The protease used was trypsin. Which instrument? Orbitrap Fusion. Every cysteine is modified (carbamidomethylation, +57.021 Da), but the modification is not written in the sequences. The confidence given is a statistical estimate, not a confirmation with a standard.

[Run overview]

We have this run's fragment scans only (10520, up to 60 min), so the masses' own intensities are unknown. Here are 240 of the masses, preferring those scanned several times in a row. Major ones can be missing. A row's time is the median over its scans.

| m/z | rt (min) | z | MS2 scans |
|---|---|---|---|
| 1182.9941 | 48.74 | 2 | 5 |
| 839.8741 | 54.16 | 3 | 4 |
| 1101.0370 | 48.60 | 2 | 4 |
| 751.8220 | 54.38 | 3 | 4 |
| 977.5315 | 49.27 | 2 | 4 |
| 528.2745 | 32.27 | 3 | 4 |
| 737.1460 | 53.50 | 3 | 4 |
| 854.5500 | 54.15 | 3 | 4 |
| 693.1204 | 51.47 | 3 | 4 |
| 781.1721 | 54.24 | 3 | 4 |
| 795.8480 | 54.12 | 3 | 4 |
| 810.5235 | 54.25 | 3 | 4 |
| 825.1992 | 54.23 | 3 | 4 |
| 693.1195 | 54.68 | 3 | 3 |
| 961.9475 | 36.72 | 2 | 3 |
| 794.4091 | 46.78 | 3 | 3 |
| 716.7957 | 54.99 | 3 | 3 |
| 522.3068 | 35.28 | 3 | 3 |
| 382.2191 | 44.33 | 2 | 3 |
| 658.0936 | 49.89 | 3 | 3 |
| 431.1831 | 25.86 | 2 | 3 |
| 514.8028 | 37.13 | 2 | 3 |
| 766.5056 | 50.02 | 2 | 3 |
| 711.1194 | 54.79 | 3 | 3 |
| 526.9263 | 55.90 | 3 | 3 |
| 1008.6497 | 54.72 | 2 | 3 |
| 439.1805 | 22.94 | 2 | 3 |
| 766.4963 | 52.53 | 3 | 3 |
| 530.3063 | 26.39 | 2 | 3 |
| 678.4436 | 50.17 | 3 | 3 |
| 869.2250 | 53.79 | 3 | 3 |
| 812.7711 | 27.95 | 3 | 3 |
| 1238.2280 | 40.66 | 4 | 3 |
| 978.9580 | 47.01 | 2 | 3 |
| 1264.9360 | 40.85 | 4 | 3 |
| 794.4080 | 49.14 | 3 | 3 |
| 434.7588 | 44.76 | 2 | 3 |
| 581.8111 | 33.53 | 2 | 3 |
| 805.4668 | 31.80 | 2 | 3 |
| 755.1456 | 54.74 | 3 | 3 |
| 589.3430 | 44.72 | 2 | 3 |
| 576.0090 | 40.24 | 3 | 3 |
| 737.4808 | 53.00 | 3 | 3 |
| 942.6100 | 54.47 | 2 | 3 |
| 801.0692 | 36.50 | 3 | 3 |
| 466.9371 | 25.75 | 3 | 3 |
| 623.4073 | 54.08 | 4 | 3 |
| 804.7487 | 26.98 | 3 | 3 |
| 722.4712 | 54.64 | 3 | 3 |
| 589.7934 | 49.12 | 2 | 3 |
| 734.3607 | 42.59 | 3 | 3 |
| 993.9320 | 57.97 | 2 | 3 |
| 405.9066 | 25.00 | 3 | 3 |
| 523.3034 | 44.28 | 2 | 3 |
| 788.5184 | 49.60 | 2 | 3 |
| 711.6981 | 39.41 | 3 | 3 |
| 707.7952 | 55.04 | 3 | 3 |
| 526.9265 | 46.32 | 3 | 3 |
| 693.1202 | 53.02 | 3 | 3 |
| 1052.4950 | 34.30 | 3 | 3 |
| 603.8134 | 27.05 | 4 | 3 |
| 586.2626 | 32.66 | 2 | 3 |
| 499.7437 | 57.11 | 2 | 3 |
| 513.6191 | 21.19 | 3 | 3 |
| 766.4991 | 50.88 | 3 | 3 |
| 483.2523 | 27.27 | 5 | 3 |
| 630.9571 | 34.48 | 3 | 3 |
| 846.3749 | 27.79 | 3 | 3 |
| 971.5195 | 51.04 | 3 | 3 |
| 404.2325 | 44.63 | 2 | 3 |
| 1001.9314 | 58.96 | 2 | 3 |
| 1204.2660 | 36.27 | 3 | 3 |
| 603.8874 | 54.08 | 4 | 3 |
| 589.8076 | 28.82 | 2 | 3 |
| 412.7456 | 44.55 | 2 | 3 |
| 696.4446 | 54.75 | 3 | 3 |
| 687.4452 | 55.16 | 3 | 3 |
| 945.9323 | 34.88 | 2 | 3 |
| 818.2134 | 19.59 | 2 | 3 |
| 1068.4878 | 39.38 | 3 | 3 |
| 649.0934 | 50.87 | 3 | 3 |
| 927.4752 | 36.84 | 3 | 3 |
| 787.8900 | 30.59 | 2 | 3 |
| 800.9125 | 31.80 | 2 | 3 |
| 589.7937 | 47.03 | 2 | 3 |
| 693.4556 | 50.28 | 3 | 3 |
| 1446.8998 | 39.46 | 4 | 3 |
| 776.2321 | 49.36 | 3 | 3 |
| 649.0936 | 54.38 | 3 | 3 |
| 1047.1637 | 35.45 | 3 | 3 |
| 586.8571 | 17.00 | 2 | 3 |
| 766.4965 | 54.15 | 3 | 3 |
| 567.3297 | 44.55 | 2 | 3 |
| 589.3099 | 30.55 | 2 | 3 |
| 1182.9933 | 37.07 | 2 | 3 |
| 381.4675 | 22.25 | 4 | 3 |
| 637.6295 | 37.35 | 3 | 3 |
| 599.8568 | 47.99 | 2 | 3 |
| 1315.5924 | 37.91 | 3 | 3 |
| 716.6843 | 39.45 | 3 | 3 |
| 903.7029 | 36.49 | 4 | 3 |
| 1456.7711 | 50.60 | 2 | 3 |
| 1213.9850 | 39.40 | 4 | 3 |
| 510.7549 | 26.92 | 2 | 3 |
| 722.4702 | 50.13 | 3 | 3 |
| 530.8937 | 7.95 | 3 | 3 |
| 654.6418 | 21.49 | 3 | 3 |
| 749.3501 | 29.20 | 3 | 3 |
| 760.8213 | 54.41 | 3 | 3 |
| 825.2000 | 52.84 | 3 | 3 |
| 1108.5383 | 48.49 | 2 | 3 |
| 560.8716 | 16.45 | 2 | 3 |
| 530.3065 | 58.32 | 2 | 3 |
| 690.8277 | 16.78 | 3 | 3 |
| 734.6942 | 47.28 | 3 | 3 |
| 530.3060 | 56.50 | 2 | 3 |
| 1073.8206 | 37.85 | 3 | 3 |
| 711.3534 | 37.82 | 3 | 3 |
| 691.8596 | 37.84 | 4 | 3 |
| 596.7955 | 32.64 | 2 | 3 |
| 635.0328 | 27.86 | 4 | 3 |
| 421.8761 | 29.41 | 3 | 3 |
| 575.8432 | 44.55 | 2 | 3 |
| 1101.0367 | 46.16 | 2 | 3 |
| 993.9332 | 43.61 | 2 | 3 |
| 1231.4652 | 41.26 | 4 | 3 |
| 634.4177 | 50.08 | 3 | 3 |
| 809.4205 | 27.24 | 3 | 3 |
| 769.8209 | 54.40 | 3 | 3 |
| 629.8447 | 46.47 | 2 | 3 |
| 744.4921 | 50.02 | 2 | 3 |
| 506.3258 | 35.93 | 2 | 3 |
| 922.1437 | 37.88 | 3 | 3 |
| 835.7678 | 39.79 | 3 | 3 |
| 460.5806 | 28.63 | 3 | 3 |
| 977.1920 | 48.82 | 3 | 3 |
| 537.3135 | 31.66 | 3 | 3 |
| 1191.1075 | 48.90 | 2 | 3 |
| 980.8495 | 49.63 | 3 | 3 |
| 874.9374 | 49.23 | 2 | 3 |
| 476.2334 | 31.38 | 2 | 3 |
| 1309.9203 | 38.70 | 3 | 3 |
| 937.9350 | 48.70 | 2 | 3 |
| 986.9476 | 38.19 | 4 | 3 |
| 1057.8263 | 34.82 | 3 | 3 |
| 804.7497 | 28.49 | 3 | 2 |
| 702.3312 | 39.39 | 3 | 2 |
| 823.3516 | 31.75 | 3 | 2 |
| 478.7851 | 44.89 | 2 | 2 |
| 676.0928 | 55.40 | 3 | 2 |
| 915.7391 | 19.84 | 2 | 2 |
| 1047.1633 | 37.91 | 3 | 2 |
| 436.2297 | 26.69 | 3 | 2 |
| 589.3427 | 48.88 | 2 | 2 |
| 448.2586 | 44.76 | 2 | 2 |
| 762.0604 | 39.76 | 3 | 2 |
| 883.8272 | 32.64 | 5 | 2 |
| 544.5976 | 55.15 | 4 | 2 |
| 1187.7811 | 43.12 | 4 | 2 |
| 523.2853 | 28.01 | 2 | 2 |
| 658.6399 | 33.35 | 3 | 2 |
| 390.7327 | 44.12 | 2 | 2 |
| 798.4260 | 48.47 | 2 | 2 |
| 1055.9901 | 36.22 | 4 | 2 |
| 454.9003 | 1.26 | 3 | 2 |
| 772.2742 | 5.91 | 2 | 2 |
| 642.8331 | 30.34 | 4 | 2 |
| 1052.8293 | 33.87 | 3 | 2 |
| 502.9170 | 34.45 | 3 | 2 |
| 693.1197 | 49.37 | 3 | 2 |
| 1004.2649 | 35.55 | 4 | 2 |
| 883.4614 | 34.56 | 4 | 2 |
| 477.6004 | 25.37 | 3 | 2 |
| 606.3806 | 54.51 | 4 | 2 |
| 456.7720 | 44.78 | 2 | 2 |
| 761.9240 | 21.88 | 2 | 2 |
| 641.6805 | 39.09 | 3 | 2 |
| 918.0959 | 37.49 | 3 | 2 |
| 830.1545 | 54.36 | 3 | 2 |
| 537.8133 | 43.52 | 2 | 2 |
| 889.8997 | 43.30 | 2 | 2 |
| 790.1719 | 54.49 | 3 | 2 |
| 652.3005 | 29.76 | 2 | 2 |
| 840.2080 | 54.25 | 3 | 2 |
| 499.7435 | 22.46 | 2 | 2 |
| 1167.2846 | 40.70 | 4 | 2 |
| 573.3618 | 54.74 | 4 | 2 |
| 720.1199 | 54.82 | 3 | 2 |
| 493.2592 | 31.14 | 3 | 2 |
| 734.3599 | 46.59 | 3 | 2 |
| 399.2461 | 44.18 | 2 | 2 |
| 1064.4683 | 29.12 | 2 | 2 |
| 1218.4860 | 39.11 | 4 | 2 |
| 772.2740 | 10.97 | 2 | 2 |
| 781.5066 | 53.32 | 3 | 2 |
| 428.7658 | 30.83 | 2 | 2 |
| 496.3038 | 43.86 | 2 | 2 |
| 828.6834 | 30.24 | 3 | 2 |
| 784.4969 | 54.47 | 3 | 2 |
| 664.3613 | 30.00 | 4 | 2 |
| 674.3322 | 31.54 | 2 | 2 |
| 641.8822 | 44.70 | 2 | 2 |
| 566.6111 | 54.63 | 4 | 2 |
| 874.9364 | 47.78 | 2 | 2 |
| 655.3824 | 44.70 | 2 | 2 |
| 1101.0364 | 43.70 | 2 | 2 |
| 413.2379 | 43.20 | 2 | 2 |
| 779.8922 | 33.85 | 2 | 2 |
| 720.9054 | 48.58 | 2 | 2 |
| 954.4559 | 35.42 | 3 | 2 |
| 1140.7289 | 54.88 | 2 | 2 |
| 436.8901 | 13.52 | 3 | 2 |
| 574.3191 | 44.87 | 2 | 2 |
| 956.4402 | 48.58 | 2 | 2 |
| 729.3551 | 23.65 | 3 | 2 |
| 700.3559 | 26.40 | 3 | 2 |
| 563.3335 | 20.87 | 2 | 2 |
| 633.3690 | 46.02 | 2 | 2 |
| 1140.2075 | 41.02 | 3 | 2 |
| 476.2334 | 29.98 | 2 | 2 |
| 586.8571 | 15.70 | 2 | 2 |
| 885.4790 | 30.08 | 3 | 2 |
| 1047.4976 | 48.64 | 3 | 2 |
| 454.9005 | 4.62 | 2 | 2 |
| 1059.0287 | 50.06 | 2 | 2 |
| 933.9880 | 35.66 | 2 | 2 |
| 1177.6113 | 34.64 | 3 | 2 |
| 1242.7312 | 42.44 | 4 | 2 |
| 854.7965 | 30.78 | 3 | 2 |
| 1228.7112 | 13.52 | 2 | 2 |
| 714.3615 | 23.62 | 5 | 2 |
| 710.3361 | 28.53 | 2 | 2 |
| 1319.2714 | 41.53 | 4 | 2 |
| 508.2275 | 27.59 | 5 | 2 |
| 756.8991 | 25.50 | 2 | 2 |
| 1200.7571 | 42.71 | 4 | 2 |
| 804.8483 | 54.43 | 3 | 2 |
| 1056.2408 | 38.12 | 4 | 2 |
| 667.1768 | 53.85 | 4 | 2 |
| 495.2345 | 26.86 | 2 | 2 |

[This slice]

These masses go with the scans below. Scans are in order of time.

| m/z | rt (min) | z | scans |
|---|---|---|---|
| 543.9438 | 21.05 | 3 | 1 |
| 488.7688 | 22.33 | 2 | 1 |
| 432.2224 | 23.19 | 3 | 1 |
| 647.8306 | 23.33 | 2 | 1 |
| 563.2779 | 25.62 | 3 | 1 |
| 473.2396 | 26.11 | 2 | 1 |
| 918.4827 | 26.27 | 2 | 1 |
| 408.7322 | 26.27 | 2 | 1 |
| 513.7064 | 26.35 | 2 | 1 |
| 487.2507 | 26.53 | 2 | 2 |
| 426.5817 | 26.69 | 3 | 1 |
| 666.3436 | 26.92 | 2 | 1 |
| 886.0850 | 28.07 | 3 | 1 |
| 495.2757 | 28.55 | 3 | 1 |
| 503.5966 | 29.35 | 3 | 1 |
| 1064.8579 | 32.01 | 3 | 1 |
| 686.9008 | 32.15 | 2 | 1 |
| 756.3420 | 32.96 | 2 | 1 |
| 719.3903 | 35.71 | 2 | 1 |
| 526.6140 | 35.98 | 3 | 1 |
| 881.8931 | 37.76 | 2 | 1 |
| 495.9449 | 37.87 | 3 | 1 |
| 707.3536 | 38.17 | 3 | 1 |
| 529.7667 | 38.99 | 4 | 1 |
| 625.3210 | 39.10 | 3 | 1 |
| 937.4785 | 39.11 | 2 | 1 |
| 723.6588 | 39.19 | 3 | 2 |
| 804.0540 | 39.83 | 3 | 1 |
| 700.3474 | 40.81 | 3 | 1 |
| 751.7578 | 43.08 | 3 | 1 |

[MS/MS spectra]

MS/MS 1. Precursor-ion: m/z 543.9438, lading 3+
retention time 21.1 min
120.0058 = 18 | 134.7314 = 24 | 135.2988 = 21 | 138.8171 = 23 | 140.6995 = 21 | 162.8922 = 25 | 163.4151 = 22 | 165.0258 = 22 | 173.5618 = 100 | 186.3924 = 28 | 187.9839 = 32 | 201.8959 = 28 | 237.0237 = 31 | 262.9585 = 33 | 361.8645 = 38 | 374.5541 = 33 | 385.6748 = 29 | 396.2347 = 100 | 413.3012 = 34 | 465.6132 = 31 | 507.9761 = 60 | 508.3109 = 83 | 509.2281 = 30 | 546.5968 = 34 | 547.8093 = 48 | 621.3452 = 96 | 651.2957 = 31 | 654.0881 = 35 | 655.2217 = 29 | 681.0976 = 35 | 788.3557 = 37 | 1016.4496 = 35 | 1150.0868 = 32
Peptide candidates: unknown

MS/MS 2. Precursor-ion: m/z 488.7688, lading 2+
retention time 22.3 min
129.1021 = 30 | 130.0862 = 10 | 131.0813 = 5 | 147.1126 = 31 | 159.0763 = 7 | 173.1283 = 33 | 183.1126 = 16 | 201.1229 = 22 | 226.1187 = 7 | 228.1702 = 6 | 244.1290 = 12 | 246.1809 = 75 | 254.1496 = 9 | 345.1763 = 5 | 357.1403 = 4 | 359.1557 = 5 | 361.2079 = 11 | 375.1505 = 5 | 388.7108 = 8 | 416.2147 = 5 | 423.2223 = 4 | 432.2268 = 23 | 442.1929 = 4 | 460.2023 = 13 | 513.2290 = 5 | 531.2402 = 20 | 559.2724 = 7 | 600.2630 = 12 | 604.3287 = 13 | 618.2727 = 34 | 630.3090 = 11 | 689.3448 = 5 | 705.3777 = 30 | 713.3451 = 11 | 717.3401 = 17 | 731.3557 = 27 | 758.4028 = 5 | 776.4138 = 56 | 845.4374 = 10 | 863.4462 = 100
Peptide candidates:
  ISATDKDVK, probability 99%
Annotated peaks: {"y_8": 863.45, "y_2": 246.18, "y_7": 776.41, "a_2": 173.13, "y_1": 147.11, "y_6": 705.38, "y_1-H2O": 129.10, "b_7": 731.36, "y_8++": 432.23, "b_2": 201.12, "b_2-H2O": 183.11, "y_5": 604.33, "internal TDKD": 460.20, "internal DK": 244.13, "y_3": 361.21, "b_7-H2O": 713.35, "y_8-H2O": 845.44, "y_1-NH3": 130.09, "b_3-H2O": 254.15, "y_7++": 388.71, "internal SA": 159.08, "y_2-H2O": 228.17, "y_7-H2O": 758.40, "internal DKD": 359.16, "internal SA-CO": 131.08, "internal SATD": 375.15, "internal ATDK": 416.21, "internal TDK": 345.18, "y_8-H2O++": 423.22}

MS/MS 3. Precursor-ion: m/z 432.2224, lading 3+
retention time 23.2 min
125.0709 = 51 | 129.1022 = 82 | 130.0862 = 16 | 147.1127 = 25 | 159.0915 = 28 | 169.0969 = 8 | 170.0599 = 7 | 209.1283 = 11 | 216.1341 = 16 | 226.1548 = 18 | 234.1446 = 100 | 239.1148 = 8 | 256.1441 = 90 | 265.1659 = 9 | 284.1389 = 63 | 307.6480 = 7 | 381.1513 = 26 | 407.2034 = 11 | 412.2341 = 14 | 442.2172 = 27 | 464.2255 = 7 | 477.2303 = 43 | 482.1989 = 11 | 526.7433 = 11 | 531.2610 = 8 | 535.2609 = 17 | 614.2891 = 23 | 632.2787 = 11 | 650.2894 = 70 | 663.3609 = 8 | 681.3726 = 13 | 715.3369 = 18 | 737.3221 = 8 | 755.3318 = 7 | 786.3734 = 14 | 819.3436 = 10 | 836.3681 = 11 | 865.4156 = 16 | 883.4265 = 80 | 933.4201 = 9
Peptide candidates:
  KPWPATHGADSK, probability 99%
Annotated peaks: {"y_2": 234.14, "internal PW-CO": 256.14, "y_1-H2O": 129.10, "y_9": 883.43, "internal PW": 284.14, "y_5": 477.23, "imm. W": 159.09, "y_9++": 442.22, "internal HGAD": 381.15, "y_1": 147.11, "y_6": 614.29, "b_2": 226.15, "y_7": 715.34, "y_10++": 535.26, "y_2-H2O": 216.13, "y_9-H2O": 865.42, "y_1-NH3": 130.09, "y_8": 786.37, "b_3": 412.23, "b_6": 681.37, "y_10-NH3++": 526.74, "internal PATH": 407.20, "b_2-NH3": 209.13, "b_6-H2O": 663.36, "internal TH": 239.11, "b_10++": 531.26, "internal PA": 169.10, "y_6++": 307.65, "internal PATHG": 464.23}

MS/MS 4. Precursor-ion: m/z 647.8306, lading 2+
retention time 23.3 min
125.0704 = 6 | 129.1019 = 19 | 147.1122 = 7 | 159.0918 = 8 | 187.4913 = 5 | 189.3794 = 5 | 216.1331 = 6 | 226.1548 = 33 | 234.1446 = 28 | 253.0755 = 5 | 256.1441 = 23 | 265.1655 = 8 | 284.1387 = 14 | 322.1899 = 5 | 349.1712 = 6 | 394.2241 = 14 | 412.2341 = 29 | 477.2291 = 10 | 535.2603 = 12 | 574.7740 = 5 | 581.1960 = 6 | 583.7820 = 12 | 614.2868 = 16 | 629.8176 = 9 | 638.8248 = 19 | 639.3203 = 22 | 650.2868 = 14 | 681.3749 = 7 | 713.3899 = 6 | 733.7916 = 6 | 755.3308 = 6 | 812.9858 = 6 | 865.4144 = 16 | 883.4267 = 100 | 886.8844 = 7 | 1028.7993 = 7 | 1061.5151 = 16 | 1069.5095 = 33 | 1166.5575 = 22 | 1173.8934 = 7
The same neutral mass as scan 3, at another charge and at about the same time. The peaks in common include scan 3's b_3, b_6, y_1, y_2, y_5, y_6, y_9 and y_10++.
Peptide candidates:
  KPWPATHGADSK, probability 99%
Annotated peaks: {"y_9": 883.43, "b_2": 226.15, "y_10": 1069.51, "b_3": 412.23, "y_2": 234.14, "internal PW-CO": 256.14, "parent-NH3++": 639.32, "y_11": 1166.56, "parent-H2O++": 638.82, "y_1-H2O": 129.10, "b_10": 1061.52, "y_6": 614.29, "y_9-H2O": 865.41, "b_3-H2O": 394.22, "internal PW": 284.14, "y_10++": 535.26, "y_11++": 583.78, "y_5": 477.23, "imm. W": 159.09, "b_6": 681.37, "y_1": 147.11, "y_2-H2O": 216.13, "y_3": 349.17, "b_11++": 574.77}

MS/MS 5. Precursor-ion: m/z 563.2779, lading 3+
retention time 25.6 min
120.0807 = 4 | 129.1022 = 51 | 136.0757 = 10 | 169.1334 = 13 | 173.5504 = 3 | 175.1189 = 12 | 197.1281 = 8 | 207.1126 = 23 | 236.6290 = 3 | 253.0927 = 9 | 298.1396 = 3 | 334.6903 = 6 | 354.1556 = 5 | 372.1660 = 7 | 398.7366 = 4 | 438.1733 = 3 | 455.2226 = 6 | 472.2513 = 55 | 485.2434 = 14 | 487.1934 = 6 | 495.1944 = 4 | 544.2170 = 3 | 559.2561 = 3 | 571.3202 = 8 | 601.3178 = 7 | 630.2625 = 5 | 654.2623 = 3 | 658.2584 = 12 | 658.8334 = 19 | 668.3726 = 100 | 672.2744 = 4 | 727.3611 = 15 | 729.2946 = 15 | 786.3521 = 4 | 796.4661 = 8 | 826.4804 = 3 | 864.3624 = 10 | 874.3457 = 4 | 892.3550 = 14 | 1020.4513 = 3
Peptide candidates:
  SFHDGQGYKPVPAER, probability 99%
Annotated peaks: {"y_6": 668.37, "y_4": 472.25, "a_2": 207.11, "y_12++": 658.83, "y_13++": 727.36, "b_7": 729.29, "b_8": 892.36, "y_13+++": 485.24, "internal PV-CO": 169.13, "y_1": 175.12, "a_8": 864.36, "imm. Y": 136.08, "internal HD": 253.09, "y_5": 571.32, "internal PV": 197.13, "y_7": 796.47, "y_11++": 601.32, "b_3": 372.17, "y_4-NH3": 455.22, "b_4": 487.19, "y_6++": 334.69, "b_3-H2O": 354.16, "b_6": 672.27, "b_8-H2O": 874.35, "imm. F": 120.08, "y_7++": 398.74, "y_4++": 236.63, "b_6-H2O": 654.26, "b_8-NH3++": 438.17, "b_9": 1020.45, "internal PAE": 298.14, "b_10++": 559.26, "b_5": 544.22}

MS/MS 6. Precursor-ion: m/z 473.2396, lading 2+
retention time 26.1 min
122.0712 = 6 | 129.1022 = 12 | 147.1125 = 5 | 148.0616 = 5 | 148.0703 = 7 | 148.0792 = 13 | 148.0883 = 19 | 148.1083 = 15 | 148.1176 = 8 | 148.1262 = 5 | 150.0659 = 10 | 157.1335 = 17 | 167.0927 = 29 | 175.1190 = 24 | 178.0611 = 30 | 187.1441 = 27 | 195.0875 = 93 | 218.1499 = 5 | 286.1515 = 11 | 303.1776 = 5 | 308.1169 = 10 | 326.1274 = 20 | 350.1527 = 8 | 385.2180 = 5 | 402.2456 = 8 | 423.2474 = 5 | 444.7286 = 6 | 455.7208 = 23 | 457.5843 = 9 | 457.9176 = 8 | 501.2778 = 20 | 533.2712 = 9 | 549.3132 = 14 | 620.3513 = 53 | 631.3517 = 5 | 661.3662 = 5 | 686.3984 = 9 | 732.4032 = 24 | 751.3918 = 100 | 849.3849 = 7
Peptide candidates:
  GHMAFVQR, probability 99%
Annotated peaks: {"y_6": 751.39, "b_2": 195.09, "y_5": 620.35, "a_2": 167.09, "y_1": 175.12, "b_3": 326.13, "y_4": 549.31, "y_2-NH3": 286.15, "b_3-H2O": 308.12, "y_3": 402.25, "internal MAF": 350.15, "y_7++": 444.73, "y_2": 303.18, "y_3-NH3": 385.22}

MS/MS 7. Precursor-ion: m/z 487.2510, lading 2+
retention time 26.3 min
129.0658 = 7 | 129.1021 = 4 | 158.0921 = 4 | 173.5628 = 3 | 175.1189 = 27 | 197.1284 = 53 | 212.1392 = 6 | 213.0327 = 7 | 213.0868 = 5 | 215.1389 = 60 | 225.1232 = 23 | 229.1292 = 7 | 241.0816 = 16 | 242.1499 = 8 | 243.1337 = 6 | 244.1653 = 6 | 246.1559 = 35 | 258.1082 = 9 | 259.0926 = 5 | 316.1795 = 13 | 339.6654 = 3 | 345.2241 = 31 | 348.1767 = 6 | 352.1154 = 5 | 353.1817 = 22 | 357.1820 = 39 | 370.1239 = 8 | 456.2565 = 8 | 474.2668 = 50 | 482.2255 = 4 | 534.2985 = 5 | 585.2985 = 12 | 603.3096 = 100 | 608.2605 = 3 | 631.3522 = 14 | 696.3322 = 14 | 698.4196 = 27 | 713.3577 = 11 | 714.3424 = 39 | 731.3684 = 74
Peptide candidates:
  ELQEEVAR, probability 99%
Annotated peaks: {"y_5": 603.31, "y_6": 731.37, "a_2": 215.14, "y_4": 474.27, "y_6-NH3": 714.34, "y_6-H2O++": 357.18, "y_2": 246.16, "y_3": 345.22, "y_1": 175.12, "b_2-H2O": 225.12, "b_3-H2O": 353.18, "internal EE-H2O": 241.08, "y_5-H2O": 585.30, "y_6-H2O": 713.36, "internal QE": 258.11, "y_4-H2O": 456.26, "internal LQ": 242.15, "y_2-NH3": 229.13, "b_2": 243.13, "internal EE": 259.09, "b_4-H2O": 482.23, "y_1-NH3": 158.09}

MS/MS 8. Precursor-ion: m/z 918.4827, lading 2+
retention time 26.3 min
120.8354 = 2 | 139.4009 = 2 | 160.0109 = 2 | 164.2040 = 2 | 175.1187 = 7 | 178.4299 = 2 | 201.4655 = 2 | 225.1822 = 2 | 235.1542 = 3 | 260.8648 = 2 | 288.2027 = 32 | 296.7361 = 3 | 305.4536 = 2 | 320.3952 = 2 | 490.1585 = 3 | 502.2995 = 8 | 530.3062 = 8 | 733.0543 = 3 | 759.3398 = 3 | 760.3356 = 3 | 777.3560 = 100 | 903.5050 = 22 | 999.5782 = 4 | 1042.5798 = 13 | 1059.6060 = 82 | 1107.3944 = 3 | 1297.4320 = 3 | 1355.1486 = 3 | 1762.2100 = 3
Peptide candidates:
  EFGALMQQNRLYPLR, probability 50%
  another sequence or form, probability 50%
Annotated peaks: {"b_7": 777.36, "y_8": 1059.61, "y_2": 288.20, "y_8-NH3": 1042.58, "y_8++": 530.31, "y_1": 175.12, "b_7-NH3": 760.34}

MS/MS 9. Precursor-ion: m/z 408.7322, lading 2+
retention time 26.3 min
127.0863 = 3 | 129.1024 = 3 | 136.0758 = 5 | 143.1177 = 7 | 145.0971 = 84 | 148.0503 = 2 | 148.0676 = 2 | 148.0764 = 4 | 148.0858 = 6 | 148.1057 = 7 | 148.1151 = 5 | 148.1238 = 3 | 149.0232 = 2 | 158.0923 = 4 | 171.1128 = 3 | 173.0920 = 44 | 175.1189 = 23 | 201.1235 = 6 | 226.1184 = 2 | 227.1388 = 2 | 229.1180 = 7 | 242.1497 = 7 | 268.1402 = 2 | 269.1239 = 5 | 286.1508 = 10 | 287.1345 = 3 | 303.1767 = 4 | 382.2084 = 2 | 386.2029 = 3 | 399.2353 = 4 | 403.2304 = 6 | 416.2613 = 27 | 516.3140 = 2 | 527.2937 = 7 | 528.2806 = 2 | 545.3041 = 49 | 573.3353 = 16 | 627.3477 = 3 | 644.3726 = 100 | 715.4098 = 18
Peptide candidates:
  TAVELQR, probability 90%
Annotated peaks: {"y_5": 644.37, "a_2": 145.10, "y_4": 545.30, "b_2": 173.09, "y_3": 416.26, "y_1": 175.12, "y_6": 715.41, "y_2-NH3": 286.15, "internal VE": 229.12, "internal LQ": 242.15, "y_4-H2O": 527.29, "internal AV-CO": 143.12, "internal VE-CO": 201.12, "y_2": 303.18, "y_3-NH3": 399.24, "y_1-NH3": 158.09, "y_5-NH3": 627.35, "internal AV": 171.11, "y_4-NH3": 528.28}

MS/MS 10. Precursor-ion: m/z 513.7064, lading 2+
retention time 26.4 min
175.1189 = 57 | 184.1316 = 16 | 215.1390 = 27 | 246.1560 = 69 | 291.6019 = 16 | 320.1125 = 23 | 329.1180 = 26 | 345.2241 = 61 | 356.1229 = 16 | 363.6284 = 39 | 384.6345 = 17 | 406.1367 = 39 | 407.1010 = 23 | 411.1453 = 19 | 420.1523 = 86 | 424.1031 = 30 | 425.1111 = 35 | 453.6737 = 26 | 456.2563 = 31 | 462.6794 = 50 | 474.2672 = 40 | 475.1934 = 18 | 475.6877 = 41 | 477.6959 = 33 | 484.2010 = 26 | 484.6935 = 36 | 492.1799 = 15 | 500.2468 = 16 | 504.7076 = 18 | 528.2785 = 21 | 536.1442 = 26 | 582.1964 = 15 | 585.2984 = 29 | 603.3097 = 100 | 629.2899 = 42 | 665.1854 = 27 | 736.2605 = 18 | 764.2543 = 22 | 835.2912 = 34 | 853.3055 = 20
Relative to scan 7, this peptide measures about 52.91 Da heavier. Shared peaks include scan 7's y_1, y_2, y_3, y_4 and y_5.
Peptide candidates:
  ELQEEVAR and an iron(III) ion in place of three protons (+52.911 Da), position not fixed by the fragments, probability 90%
Annotated peaks: {"y_5": 603.31, "y_2": 246.16, "y_3": 345.22, "y_1": 175.12, "y_4": 474.27, "y_4-H2O": 456.26, "b_3": 424.10, "y_5-H2O": 585.30}

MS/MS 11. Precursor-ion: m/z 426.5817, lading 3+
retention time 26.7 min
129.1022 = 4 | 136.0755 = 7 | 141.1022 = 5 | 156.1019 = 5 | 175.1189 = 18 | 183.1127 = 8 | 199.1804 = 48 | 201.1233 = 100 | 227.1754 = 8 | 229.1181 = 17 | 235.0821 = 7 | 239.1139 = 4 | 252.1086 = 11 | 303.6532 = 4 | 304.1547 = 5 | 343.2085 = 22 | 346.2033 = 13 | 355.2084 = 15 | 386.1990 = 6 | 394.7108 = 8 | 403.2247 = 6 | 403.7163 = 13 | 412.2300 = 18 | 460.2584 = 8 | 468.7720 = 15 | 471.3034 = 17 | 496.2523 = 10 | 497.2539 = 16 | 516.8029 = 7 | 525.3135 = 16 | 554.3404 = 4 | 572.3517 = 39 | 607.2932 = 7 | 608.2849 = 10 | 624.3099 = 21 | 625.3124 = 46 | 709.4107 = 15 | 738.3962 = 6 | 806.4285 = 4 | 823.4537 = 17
Peptide candidates:
  DLLINHTKPAR, probability 99%
Annotated peaks: {"a_2": 201.12, "internal LL-CO": 199.18, "y_5": 572.35, "y_3": 343.21, "y_1": 175.12, "y_7++": 412.23, "b_2": 229.12, "y_7": 823.45, "y_4": 471.30, "y_9++": 525.31, "y_6": 709.41, "y_6++": 355.21, "y_8++": 468.77, "y_7-NH3++": 403.72, "y_6-H2O++": 346.20, "internal NH": 252.11, "y_8-NH3++": 460.26, "internal LL": 227.18, "y_7-H2O++": 403.22, "y_5-H2O": 554.34, "y_7-NH3": 806.43, "internal HT": 239.11}

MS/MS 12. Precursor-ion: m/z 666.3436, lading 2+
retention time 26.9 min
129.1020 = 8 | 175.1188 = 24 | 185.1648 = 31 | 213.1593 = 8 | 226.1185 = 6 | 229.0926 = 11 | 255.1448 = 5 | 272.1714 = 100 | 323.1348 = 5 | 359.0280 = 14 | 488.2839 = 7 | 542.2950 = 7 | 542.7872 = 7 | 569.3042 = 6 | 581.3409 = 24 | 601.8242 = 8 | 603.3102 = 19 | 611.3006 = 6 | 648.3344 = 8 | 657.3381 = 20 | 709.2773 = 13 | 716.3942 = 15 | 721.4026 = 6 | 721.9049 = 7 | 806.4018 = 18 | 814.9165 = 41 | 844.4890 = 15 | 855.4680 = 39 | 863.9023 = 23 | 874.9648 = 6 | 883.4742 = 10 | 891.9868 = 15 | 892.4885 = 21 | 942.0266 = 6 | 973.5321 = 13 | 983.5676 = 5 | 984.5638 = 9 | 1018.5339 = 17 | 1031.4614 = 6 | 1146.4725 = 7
Peptide candidates:
  ETQEKIDEIAR, probability 95%
Annotated peaks: {"y_1": 175.12, "parent-H2O++": 657.34, "y_5": 603.31, "y_6": 716.39, "y_7": 844.49, "y_8": 973.53, "y_10++": 601.82, "y_9-NH3++": 542.79, "y_9-H2O++": 542.30, "y_4": 488.28}

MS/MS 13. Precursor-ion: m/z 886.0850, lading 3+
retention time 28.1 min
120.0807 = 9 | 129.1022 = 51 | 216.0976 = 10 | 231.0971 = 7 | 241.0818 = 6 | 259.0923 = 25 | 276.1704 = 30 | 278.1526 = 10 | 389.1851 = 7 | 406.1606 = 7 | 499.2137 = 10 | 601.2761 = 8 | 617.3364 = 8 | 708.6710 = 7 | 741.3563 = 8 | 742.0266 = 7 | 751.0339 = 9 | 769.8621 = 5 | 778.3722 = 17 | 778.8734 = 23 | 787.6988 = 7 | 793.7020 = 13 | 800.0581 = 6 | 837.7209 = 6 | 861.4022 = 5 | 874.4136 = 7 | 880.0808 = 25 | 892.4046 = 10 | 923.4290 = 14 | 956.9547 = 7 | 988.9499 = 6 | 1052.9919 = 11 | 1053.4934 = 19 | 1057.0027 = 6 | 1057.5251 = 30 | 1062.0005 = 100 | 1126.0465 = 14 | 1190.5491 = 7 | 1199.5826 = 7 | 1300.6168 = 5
Peptide candidates:
  EEFKPNKPRPCDVCGQLGHEMK, probability 90%
Annotated peaks: {"y_18++": 1062.00, "y_1-H2O": 129.10, "internal FK": 276.17, "parent-H2O+++": 880.08, "b_2": 259.09, "y_18-NH3++": 1053.49, "y_19++": 1126.05, "y_18-H2O++": 1052.99, "y_15++": 892.40, "y_2": 278.15, "imm. F": 120.08, "y_19+++": 751.03, "y_5": 601.28, "y_20++": 1199.58, "b_3": 406.16, "y_3-H2O": 389.19, "a_2": 231.10, "y_20+++": 800.06, "b_18++": 1057.00, "b_2-H2O": 241.08}

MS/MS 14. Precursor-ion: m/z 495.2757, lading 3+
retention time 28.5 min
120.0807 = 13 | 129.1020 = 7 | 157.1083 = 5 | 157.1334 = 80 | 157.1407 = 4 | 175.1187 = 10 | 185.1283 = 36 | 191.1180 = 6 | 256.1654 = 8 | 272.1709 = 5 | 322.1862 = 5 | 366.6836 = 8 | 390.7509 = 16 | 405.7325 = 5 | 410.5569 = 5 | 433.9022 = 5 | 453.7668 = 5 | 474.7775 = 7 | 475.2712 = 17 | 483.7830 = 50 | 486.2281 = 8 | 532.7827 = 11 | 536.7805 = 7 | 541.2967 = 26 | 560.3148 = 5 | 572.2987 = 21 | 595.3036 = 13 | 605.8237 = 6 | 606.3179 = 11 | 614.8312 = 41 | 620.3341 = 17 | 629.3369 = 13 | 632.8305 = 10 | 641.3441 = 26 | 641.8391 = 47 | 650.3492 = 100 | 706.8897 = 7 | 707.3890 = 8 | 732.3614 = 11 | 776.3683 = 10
Peptide candidates: no confident match

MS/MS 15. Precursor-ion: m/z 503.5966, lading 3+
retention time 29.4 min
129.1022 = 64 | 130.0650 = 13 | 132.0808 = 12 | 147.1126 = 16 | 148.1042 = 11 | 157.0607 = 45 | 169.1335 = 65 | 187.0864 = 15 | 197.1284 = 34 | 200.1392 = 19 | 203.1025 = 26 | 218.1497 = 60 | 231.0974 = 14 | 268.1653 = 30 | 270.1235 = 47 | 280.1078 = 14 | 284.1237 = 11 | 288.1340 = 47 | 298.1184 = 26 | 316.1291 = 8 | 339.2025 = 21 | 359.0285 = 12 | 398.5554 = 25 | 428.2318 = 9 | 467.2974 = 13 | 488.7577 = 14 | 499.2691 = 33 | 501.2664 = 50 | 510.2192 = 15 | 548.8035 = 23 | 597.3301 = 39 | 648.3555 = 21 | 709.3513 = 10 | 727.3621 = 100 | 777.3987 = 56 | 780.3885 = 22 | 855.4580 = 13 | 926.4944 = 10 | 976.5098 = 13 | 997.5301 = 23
Peptide candidates:
  EWPVAAKPEPADAK, probability 99%
Annotated peaks: {"y_7": 727.36, "internal PV-CO": 169.13, "y_1-H2O": 129.10, "y_2": 218.15, "y_5": 501.27, "a_2": 288.13, "y_12++": 597.33, "internal PV": 197.13, "y_10++": 499.27, "internal PVA": 268.17, "b_2-H2O": 298.12, "y_12+++": 398.56, "y_11++": 548.80, "y_10": 997.53, "internal PVAA": 339.20, "y_2-H2O": 200.14, "y_1": 147.11, "internal PEPAD": 510.22, "y_8": 855.46, "internal PVAAK": 467.30, "internal PAD": 284.12, "y_7-H2O": 709.35, "y_9": 926.49, "y_8++": 428.23, "b_2": 316.13}

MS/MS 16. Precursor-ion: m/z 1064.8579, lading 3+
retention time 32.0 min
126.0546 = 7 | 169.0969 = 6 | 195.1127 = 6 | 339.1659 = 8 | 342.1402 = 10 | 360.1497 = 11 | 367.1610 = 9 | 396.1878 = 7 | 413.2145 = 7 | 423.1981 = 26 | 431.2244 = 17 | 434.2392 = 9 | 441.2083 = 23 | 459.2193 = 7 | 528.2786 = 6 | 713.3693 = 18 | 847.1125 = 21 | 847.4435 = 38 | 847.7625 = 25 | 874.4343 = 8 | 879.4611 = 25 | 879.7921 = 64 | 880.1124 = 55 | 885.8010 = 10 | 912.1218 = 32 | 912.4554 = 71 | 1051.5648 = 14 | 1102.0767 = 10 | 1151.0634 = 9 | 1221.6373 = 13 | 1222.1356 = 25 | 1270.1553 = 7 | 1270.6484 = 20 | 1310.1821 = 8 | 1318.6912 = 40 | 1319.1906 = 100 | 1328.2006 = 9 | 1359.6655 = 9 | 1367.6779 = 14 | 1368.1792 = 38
Peptide candidates:
  GGSTGVPPPAAPAMIEQEKRS(ph)PLQPQQQGR, probability 80%
  another sequence or form, probability 20%
Annotated peaks: {"y_24-H3PO4++ M+1": 1319.19, "y_24-H3PO4++": 1318.69, "y_24++ M+1": 1368.18, "y_22-H3PO4++ M+1": 1222.14, "b_6-H2O": 441.21, "y_6": 713.37, "a_6": 431.22, "y_9": 1051.56, "y_24++": 1367.68, "y_22-H3PO4++": 1221.64, "b_5": 360.15, "y_19-H3PO4++": 1102.08, "b_5-H2O": 342.14, "y_19++": 1151.06, "internal PPPAA": 434.24, "b_11-H2O": 874.43, "b_6": 459.22, "y_23-H3PO4++": 1270.16}

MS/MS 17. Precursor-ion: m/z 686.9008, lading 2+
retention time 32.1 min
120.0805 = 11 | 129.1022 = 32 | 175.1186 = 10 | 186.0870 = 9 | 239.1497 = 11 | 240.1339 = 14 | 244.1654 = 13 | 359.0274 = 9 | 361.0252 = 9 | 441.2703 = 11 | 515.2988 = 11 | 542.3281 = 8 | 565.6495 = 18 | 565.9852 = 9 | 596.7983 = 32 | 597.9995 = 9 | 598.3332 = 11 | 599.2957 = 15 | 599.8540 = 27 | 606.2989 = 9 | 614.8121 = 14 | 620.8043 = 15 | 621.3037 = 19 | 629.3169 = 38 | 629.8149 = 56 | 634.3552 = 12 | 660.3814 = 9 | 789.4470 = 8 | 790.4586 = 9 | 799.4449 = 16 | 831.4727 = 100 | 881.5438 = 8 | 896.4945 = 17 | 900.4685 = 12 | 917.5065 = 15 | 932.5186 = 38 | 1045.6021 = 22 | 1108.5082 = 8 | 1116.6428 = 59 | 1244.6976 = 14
Peptide candidates:
  KQALTPTTPLFR, probability 99%
Annotated peaks: {"y_7": 831.47, "y_10": 1116.64, "y_8": 932.52, "y_9": 1045.60, "y_11": 1244.70, "b_2-NH3": 240.13, "y_4-NH3": 515.30, "imm. F": 120.08, "b_2-H2O": 239.15, "y_1": 175.12, "b_5": 542.33}

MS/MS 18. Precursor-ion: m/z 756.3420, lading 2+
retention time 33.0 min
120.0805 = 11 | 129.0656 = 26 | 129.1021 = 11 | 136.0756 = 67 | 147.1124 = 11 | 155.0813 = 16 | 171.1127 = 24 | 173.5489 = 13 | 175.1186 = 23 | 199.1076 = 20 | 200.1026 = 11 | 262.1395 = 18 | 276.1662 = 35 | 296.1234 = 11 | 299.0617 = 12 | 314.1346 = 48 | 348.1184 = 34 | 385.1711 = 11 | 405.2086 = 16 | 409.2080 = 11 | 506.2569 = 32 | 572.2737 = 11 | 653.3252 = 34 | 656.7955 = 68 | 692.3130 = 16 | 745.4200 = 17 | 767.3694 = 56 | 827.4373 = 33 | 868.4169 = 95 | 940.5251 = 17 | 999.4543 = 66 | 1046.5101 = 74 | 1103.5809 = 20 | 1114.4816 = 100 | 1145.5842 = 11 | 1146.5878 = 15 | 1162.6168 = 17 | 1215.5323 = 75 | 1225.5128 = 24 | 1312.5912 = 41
Peptide candidates:
  GAAPTDMTNFTETR, probability 99%
Annotated peaks: {"y_9": 1114.48, "y_7": 868.42, "y_10": 1215.53, "y_11++": 656.80, "y_8": 999.45, "y_6": 767.37, "internal PTD": 314.13, "y_11": 1312.59, "y_2": 276.17, "y_5": 653.33, "y_4": 506.26, "b_2": 129.07, "internal PT-CO": 171.11, "y_1": 175.12, "internal PT": 199.11, "y_12++": 692.31, "y_3": 405.21, "internal PTD-H2O": 296.12, "imm. F": 120.08, "internal APTD": 385.17, "b_3": 200.10}

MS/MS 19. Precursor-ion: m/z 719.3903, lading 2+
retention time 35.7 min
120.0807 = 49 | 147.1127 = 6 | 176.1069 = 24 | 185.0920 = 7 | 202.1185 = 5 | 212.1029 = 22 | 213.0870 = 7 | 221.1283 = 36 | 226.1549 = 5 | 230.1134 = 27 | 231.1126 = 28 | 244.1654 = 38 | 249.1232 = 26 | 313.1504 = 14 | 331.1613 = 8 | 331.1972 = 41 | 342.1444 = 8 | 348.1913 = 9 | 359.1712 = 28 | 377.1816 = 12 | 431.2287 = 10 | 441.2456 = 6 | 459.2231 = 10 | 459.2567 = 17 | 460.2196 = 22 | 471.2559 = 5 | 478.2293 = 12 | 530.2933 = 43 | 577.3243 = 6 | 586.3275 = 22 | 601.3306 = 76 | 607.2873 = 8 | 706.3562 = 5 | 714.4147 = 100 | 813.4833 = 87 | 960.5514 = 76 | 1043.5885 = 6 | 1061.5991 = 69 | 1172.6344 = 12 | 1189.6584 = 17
Peptide candidates:
  FTQTFVLAAQSPK, probability 99%
Annotated peaks: {"y_7": 714.41, "y_8": 813.48, "y_9": 960.55, "y_6": 601.33, "y_10": 1061.60, "imm. F": 120.08, "y_5": 530.29, "y_3": 331.20, "y_2": 244.17, "a_2": 221.13, "b_3-H2O": 359.17, "b_2-H2O": 231.11, "internal TQ": 230.11, "b_2": 249.12, "internal TQ-H2O": 212.10, "y_11-H2O++": 586.33, "b_4-H2O": 460.22, "y_4": 459.26, "y_11": 1189.66, "internal QSP": 313.15, "b_3": 377.18, "b_4": 478.23, "y_11-NH3": 1172.63, "internal TFV": 348.19, "b_5-H2O": 607.29, "internal TQT": 331.16, "internal SP": 185.09, "y_10-H2O": 1043.59, "y_1": 147.11, "y_4-H2O": 441.25, "internal TQ-CO": 202.12, "b_6-H2O": 706.36, "y_2-H2O": 226.15}

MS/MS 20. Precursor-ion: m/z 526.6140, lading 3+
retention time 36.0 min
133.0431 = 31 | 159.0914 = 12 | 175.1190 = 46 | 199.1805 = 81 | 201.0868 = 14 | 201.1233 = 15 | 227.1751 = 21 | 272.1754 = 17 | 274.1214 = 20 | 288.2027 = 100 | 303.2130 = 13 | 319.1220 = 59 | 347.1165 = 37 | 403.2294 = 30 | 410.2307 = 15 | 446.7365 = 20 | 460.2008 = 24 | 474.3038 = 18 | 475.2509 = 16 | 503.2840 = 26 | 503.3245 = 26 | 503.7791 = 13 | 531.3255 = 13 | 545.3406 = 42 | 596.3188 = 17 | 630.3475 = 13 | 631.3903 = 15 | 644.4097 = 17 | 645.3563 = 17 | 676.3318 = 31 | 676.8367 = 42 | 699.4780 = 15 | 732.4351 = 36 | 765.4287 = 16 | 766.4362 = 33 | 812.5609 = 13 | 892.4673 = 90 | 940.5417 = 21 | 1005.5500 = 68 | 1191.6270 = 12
Peptide candidates:
  LLCWLCTQSLKR, probability 99%
Annotated peaks: {"y_7": 892.47, "a_2": 199.18, "y_8": 1005.55, "internal CW-CO": 319.12, "y_1": 175.12, "y_10++ M+1": 676.84, "internal CW": 347.12, "y_6": 732.44, "y_10++": 676.33, "imm. C(cam)": 133.04, "y_8++": 503.28, "y_4": 503.32, "internal LCW": 460.20, "b_2": 227.18, "internal LC": 274.12, "y_7++": 446.74, "y_9++": 596.32, "y_5": 631.39, "internal SL": 201.12, "y_2": 303.21, "imm. W": 159.09, "y_9": 1191.63}

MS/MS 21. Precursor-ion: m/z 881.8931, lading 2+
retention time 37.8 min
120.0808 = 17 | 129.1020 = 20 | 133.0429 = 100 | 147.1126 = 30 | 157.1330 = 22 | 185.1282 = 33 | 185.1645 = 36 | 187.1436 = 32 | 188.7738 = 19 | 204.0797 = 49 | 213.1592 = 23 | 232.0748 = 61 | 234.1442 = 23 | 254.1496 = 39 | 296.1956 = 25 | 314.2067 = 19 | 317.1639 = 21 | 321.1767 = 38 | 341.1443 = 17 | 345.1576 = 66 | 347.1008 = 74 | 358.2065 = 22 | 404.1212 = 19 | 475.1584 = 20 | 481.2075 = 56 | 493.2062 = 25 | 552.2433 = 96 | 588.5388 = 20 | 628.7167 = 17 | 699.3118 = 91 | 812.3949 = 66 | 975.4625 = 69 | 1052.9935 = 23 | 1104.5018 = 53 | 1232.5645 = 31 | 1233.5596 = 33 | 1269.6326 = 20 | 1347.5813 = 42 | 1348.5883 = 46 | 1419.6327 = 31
Peptide candidates:
  LACADGAEYLFACSSK, probability 99%
Annotated peaks: {"imm. C(cam)": 133.04, "y_5": 552.24, "y_6": 699.31, "internal CAD": 347.10, "y_8": 975.46, "b_3": 345.16, "y_7": 812.39, "internal AC": 232.07, "y_4": 481.21, "y_9": 1104.50, "internal AC-CO": 204.08, "y_12 M+1": 1348.59, "y_12": 1347.58, "y_3": 321.18, "y_11 M+1": 1233.56, "b_2": 185.13, "y_11": 1232.56, "y_1": 147.11, "y_2": 234.14, "a_2": 157.13, "a_3": 317.16, "y_1-H2O": 129.10, "internal CADG": 404.12, "imm. F": 120.08}

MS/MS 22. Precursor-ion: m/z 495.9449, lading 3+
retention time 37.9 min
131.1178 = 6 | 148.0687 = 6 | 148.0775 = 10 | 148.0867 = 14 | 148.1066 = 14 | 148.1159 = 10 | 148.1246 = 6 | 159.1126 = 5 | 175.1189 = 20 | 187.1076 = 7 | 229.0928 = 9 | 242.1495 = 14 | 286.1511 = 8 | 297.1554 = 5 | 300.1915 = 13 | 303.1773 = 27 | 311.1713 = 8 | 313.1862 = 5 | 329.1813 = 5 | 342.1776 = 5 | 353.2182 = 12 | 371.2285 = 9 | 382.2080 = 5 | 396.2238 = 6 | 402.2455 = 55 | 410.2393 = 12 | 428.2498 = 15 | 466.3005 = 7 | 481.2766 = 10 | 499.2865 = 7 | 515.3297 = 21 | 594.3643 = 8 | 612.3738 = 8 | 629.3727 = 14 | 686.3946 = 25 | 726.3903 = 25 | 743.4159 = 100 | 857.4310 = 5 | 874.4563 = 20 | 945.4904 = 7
Peptide candidates:
  IQSVLAMGGNLVQR, probability 99%
Annotated peaks: {"b_7": 743.42, "y_3": 402.25, "y_2": 303.18, "b_7-NH3": 726.39, "y_6": 686.39, "y_4": 515.33, "y_1": 175.12, "y_8": 874.46, "b_4": 428.25, "b_2": 242.15, "y_5": 629.37, "internal SVL": 300.19, "b_4-H2O": 410.24, "internal SVLA": 371.23, "internal GGN": 229.09, "b_6": 612.37, "b_3-H2O": 311.17, "y_2-NH3": 286.15, "b_6-H2O": 594.36, "internal SV": 187.11, "y_9": 945.49, "b_3": 329.18, "y_8-NH3": 857.43, "internal SV-CO": 159.11, "internal GGNL": 342.18}

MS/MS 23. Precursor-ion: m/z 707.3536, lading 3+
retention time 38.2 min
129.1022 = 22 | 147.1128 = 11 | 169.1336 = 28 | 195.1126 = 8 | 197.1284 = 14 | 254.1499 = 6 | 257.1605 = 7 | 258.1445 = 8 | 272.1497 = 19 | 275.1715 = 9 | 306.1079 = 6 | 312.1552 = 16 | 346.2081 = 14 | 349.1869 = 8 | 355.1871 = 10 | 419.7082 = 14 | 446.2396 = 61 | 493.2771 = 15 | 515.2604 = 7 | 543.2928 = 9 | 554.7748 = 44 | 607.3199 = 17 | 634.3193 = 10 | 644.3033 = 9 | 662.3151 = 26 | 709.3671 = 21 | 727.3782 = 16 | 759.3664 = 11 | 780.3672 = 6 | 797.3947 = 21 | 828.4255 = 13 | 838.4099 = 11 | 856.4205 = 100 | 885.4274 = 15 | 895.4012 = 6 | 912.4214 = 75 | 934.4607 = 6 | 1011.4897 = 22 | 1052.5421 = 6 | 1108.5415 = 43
Peptide candidates:
  GVPPPPGPPSEPVDW(kyn)NFAQK, probability 90%
Annotated peaks: {"y_7": 912.42, "internal PPPPG": 446.24, "y_9++": 554.77, "y_9": 1108.54, "internal VP-CO": 169.13, "y_8": 1011.49, "a_2": 129.10, "y_6": 797.39, "y_5": 607.32, "internal PVD": 312.16, "y_16++": 885.43, "y_4": 493.28, "internal VP": 197.13, "y_3": 346.21, "y_1": 147.11, "internal PPPPGP": 543.29, "y_2": 275.17, "internal PPPG": 349.19, "y_2-NH3": 258.14, "internal PP": 195.11, "y_2-H2O": 257.16, "internal DW(kyn)": 306.11, "y_6-NH3": 780.37, "b_3": 254.15, "y_7-NH3": 895.40}

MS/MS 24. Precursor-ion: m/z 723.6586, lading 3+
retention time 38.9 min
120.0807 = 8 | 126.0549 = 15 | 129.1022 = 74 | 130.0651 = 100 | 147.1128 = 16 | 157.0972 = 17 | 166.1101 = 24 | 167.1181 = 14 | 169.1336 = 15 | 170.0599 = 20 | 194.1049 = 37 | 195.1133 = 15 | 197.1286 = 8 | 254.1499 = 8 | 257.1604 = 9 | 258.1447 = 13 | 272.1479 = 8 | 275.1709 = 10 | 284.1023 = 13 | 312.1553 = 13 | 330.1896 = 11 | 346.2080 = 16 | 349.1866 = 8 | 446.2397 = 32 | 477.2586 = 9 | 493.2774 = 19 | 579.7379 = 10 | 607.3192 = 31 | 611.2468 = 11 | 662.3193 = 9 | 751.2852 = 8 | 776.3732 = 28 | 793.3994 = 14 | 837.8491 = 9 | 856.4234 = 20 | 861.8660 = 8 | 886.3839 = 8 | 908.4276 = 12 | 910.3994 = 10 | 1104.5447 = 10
Compared with scan 23, this peptide measures about 48.91 Da heavier. Shared peaks include scan 23's b_3, y_1, y_2, y_3, y_4 and y_5.
Peptide candidates:
  GVPPPPGPPSEPVDWNFAQK and an iron(III) ion in place of three protons (+52.911 Da), position not fixed by the fragments, probability 90%
Annotated peaks: {"a_2": 129.10, "internal PPPPG": 446.24, "y_5": 607.32, "y_6-NH3": 776.37, "y_4": 493.28, "b_2": 157.10, "y_3": 346.21, "y_1": 147.11, "y_6": 793.40, "internal PVD": 312.16, "y_2-NH3": 258.14, "y_7": 908.43, "y_2": 275.17, "y_9": 1104.54, "y_2-H2O": 257.16, "b_3": 254.15, "internal PPPG": 349.19, "imm. F": 120.08}

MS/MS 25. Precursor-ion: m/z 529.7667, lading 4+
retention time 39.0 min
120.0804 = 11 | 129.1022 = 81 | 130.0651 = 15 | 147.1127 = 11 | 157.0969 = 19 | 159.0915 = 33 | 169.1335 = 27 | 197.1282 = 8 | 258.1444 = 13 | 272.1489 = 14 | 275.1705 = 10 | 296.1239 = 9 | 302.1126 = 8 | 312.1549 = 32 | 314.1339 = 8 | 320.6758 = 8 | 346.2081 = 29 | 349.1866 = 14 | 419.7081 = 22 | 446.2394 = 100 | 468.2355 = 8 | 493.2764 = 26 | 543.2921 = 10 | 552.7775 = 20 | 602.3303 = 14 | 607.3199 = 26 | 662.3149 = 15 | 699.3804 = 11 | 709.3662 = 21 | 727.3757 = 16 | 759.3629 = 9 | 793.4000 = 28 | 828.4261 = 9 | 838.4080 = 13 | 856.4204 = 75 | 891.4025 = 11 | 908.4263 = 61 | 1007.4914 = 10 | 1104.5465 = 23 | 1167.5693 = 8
Compared with scan 23, the neutral mass is about 4.00 Da lighter. The peaks in common include scan 23's y_1, y_2, y_3, y_4 and y_5. Shifted by that mass, divided by the ion's charge: scan 23's y_6 to 793.40, y_7 to 908.43, y_8 to 1007.49, y_9 to 1104.55, y_9++ to 552.78.
Peptide candidates:
  GVPPPPGPPSEPVDWNFAQK, probability 99%
Annotated peaks: {"internal PPPPG": 446.24, "a_2": 129.10, "y_7": 908.43, "imm. W": 159.09, "internal PVD": 312.15, "y_3": 346.21, "y_6": 793.40, "internal VP-CO": 169.13, "y_5": 607.32, "y_4": 493.28, "y_9": 1104.55, "y_9++": 552.78, "b_2": 157.10, "b_7": 602.33, "internal PPPG": 349.19, "y_2-NH3": 258.14, "y_1": 147.11, "imm. F": 120.08, "b_8": 699.38, "y_7-NH3": 891.40, "y_2": 275.17, "internal PPPPGP": 543.29, "y_8": 1007.49, "internal PSE-H2O": 296.12, "internal VP": 197.13, "internal PSE": 314.13, "internal DW": 302.11}

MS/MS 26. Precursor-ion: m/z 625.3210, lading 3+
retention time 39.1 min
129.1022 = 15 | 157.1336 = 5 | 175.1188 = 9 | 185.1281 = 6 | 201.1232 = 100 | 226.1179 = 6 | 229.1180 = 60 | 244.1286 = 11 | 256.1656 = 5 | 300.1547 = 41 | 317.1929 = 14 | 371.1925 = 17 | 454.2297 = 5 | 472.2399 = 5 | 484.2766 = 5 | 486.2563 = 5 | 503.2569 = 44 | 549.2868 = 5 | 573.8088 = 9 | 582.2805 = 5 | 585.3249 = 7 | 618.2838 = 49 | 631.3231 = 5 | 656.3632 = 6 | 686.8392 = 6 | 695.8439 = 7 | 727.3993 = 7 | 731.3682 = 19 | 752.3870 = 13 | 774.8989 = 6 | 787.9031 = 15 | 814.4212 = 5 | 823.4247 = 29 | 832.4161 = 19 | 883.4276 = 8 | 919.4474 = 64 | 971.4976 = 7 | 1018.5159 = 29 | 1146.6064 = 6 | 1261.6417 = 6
Peptide candidates:
  DLAALEDKVSTLDGEAAR, probability 99%
Annotated peaks: {"a_2": 201.12, "y_9": 919.45, "b_2": 229.12, "y_6": 618.28, "y_5": 503.26, "b_3": 300.15, "y_16++": 823.42, "y_10": 1018.52, "y_7": 731.37, "y_8": 832.42, "b_4": 371.19, "y_15++": 787.90, "y_3": 317.19, "y_14++": 752.39, "internal DK": 244.13, "y_1": 175.12, "y_11++": 573.81, "y_13++": 695.84, "y_12": 1261.64, "internal LA": 185.13, "y_13-H2O++": 686.84, "y_11": 1146.61, "b_5": 484.28, "y_12++": 631.32, "internal LEDK": 486.26, "internal LAA": 256.17, "y_16+++": 549.29, "internal EDKV": 472.24, "internal LA-CO": 157.13}

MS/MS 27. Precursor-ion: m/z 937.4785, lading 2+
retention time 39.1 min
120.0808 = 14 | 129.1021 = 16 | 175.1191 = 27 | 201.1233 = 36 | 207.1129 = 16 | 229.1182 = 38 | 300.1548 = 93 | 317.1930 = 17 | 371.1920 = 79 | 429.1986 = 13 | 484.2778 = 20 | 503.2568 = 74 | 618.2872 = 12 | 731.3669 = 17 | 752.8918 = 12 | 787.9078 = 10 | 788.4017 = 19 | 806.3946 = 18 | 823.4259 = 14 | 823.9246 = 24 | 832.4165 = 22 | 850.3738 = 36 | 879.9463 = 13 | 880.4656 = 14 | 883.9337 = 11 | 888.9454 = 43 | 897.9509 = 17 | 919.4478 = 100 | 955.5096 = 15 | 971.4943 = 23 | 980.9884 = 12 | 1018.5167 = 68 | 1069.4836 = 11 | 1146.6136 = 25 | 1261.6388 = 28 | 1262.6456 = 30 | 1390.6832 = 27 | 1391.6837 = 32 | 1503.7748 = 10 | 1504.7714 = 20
Same neutral mass as scan 26, at another charge and at about the same time. Shared peaks include that scan's y_7, y_8, y_9, y_10, y_11, y_12, y_15++ and y_16++.
Peptide candidates:
  DLAALEDKVSTLDGEAAR, probability 99%
Annotated peaks: {"y_9": 919.45, "b_3": 300.15, "b_4": 371.19, "y_5": 503.26, "y_10": 1018.52, "b_2": 229.12, "a_2": 201.12, "y_13 M+1": 1391.68, "y_12 M+1": 1262.65, "y_12": 1261.64, "y_1": 175.12, "y_13": 1390.68, "y_11": 1146.61, "y_16++ M+1": 823.92, "y_8": 832.42, "b_5": 484.28, "b_16-NH3++": 806.39, "y_7": 731.37, "y_3": 317.19, "b_9": 955.51, "y_16++": 823.43, "internal ALED": 429.20, "y_6": 618.29, "y_14": 1503.77, "y_15++": 787.91}

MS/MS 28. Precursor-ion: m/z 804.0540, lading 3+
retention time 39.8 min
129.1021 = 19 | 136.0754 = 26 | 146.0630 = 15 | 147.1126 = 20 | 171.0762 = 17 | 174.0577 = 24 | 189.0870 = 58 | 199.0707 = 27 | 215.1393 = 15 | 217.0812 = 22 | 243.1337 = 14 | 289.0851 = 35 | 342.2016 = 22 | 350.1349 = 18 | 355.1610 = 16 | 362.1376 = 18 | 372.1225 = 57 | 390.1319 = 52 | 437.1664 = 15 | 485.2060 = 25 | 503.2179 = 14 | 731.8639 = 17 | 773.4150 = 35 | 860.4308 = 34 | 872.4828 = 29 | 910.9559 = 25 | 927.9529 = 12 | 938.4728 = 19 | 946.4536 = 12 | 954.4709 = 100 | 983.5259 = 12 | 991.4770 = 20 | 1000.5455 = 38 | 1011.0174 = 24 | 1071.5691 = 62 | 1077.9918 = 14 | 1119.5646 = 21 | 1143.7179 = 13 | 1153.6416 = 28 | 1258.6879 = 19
Peptide candidates:
  (ac)-MDTLSTGSLSGAQKEELMDQVK, probability 90%
Annotated peaks: {"y_18++": 954.47, "internal ST": 189.09, "b_3-H2O": 372.12, "b_3": 390.13, "b_2": 289.09, "y_16++": 860.43, "internal DT-H2O": 199.07, "b_4-H2O": 485.21, "y_17++": 910.96, "b_1": 174.06, "y_19++": 1011.02, "internal DT": 217.08, "y_9": 1119.56, "y_8": 991.48, "y_1": 147.11, "y_1-H2O": 129.10, "a_3": 362.14, "internal ST-H2O": 171.08, "y_13++": 731.86, "a_1": 146.06, "internal TL": 215.14, "internal EL": 243.13, "b_4": 503.22}

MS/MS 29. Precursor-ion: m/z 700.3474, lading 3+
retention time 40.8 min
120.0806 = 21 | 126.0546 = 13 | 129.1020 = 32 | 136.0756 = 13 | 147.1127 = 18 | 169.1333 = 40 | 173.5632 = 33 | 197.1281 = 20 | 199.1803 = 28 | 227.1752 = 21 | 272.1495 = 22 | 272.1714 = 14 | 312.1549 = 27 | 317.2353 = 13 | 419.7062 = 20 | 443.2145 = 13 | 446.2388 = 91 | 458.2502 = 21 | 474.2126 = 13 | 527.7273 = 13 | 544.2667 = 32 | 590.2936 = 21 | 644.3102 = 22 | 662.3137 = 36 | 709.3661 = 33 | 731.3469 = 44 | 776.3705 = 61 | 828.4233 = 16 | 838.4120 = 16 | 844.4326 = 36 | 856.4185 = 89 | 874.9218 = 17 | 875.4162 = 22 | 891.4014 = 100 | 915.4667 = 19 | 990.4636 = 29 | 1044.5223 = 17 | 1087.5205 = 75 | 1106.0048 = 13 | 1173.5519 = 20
Peptide candidates:
  GVPPPPGPPSEPVDWNFAQ(-nh3)K, probability 25%
  GVPPPPGPPSEPVDWN(-nh3)FAQK, probability 10%
  another sequence or form, probability 65%
Annotated peaks, taking the likeliest candidate: {"y_7": 891.40, "internal PPPPG": 446.24, "y_9": 1087.52, "y_6": 776.37, "y_9++": 544.27, "a_2": 129.10, "y_8": 990.46, "y_3-NH3": 312.15, "y_16++ M+1": 875.42, "imm. F": 120.08, "y_5": 590.29, "y_1": 147.11, "y_16++": 874.92}

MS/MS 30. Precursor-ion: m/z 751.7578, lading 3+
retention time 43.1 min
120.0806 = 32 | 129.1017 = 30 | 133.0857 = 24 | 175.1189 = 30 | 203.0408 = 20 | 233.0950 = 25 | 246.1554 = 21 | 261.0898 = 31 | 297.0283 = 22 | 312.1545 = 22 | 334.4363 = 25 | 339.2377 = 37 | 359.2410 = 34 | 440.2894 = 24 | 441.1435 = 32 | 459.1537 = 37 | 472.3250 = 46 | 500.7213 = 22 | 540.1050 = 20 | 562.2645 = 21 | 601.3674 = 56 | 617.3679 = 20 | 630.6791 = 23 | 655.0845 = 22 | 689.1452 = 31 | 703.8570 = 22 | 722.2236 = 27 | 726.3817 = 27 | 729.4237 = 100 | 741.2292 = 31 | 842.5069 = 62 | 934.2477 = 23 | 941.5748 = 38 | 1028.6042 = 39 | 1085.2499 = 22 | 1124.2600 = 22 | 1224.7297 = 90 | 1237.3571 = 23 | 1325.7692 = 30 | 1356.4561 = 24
Peptide candidates:
  EMESLPLKTPVSVLQELLAR, probability 99%
Annotated peaks: {"y_6": 729.42, "y_11": 1224.73, "y_7": 842.51, "y_5": 601.37, "y_4": 472.33, "y_9": 1028.60, "y_8": 941.57, "internal PLK": 339.24, "b_4-H2O": 459.15, "y_3": 359.24, "b_2": 261.09, "y_1": 175.12, "y_12": 1325.77, "a_2": 233.10, "internal PLKT": 440.29, "y_2": 246.16}

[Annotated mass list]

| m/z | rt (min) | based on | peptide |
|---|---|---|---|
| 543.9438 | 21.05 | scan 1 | unknown |
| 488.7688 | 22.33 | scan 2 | ISATDKDVK |
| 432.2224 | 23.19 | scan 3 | KPWPATHGADSK |
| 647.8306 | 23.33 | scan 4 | KPWPATHGADSK |
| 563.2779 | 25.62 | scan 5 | SFHDGQGYKPVPAER |
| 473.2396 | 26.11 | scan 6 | GHMAFVQR |
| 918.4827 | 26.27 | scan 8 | EFGALMQQNRLYPLR (uncertain) |
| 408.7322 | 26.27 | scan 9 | TAVELQR |
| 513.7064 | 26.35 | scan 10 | ELQEEVAR with an iron(III) ion in place of three protons (+52.911 Da); the site is not settled |
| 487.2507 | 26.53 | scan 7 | ELQEEVAR |
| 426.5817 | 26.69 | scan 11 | DLLINHTKPAR |
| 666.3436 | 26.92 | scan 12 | ETQEKIDEIAR |
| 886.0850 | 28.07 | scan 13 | EEFKPNKPRPCDVCGQLGHEMK |
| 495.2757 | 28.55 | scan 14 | unknown |
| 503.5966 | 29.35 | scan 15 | EWPVAAKPEPADAK |
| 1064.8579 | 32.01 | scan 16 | GGSTGVPPPAAPAMIEQEKRS(ph)PLQPQQQGR (uncertain) |
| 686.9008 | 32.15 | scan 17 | KQALTPTTPLFR |
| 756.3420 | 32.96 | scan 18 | GAAPTDMTNFTETR |
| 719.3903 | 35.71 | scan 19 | FTQTFVLAAQSPK |
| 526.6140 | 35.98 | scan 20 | LLCWLCTQSLKR |
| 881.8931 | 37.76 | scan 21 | LACADGAEYLFACSSK |
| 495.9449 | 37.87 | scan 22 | IQSVLAMGGNLVQR |
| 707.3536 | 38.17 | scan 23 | GVPPPPGPPSEPVDW(kyn)NFAQK |
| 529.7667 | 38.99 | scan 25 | GVPPPPGPPSEPVDWNFAQK |
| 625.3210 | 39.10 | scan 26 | DLAALEDKVSTLDGEAAR |
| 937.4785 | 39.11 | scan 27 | DLAALEDKVSTLDGEAAR |
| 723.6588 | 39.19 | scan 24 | GVPPPPGPPSEPVDWNFAQK plus an iron(III) ion in place of three protons (+52.911 Da), site not determined |
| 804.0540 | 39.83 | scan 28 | (ac)-MDTLSTGSLSGAQKEELMDQVK |
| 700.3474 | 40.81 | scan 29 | GVPPPPGPPSEPVDWNFAQ(-nh3)K (only a guess) |
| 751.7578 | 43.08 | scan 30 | EMESLPLKTPVSVLQELLAR |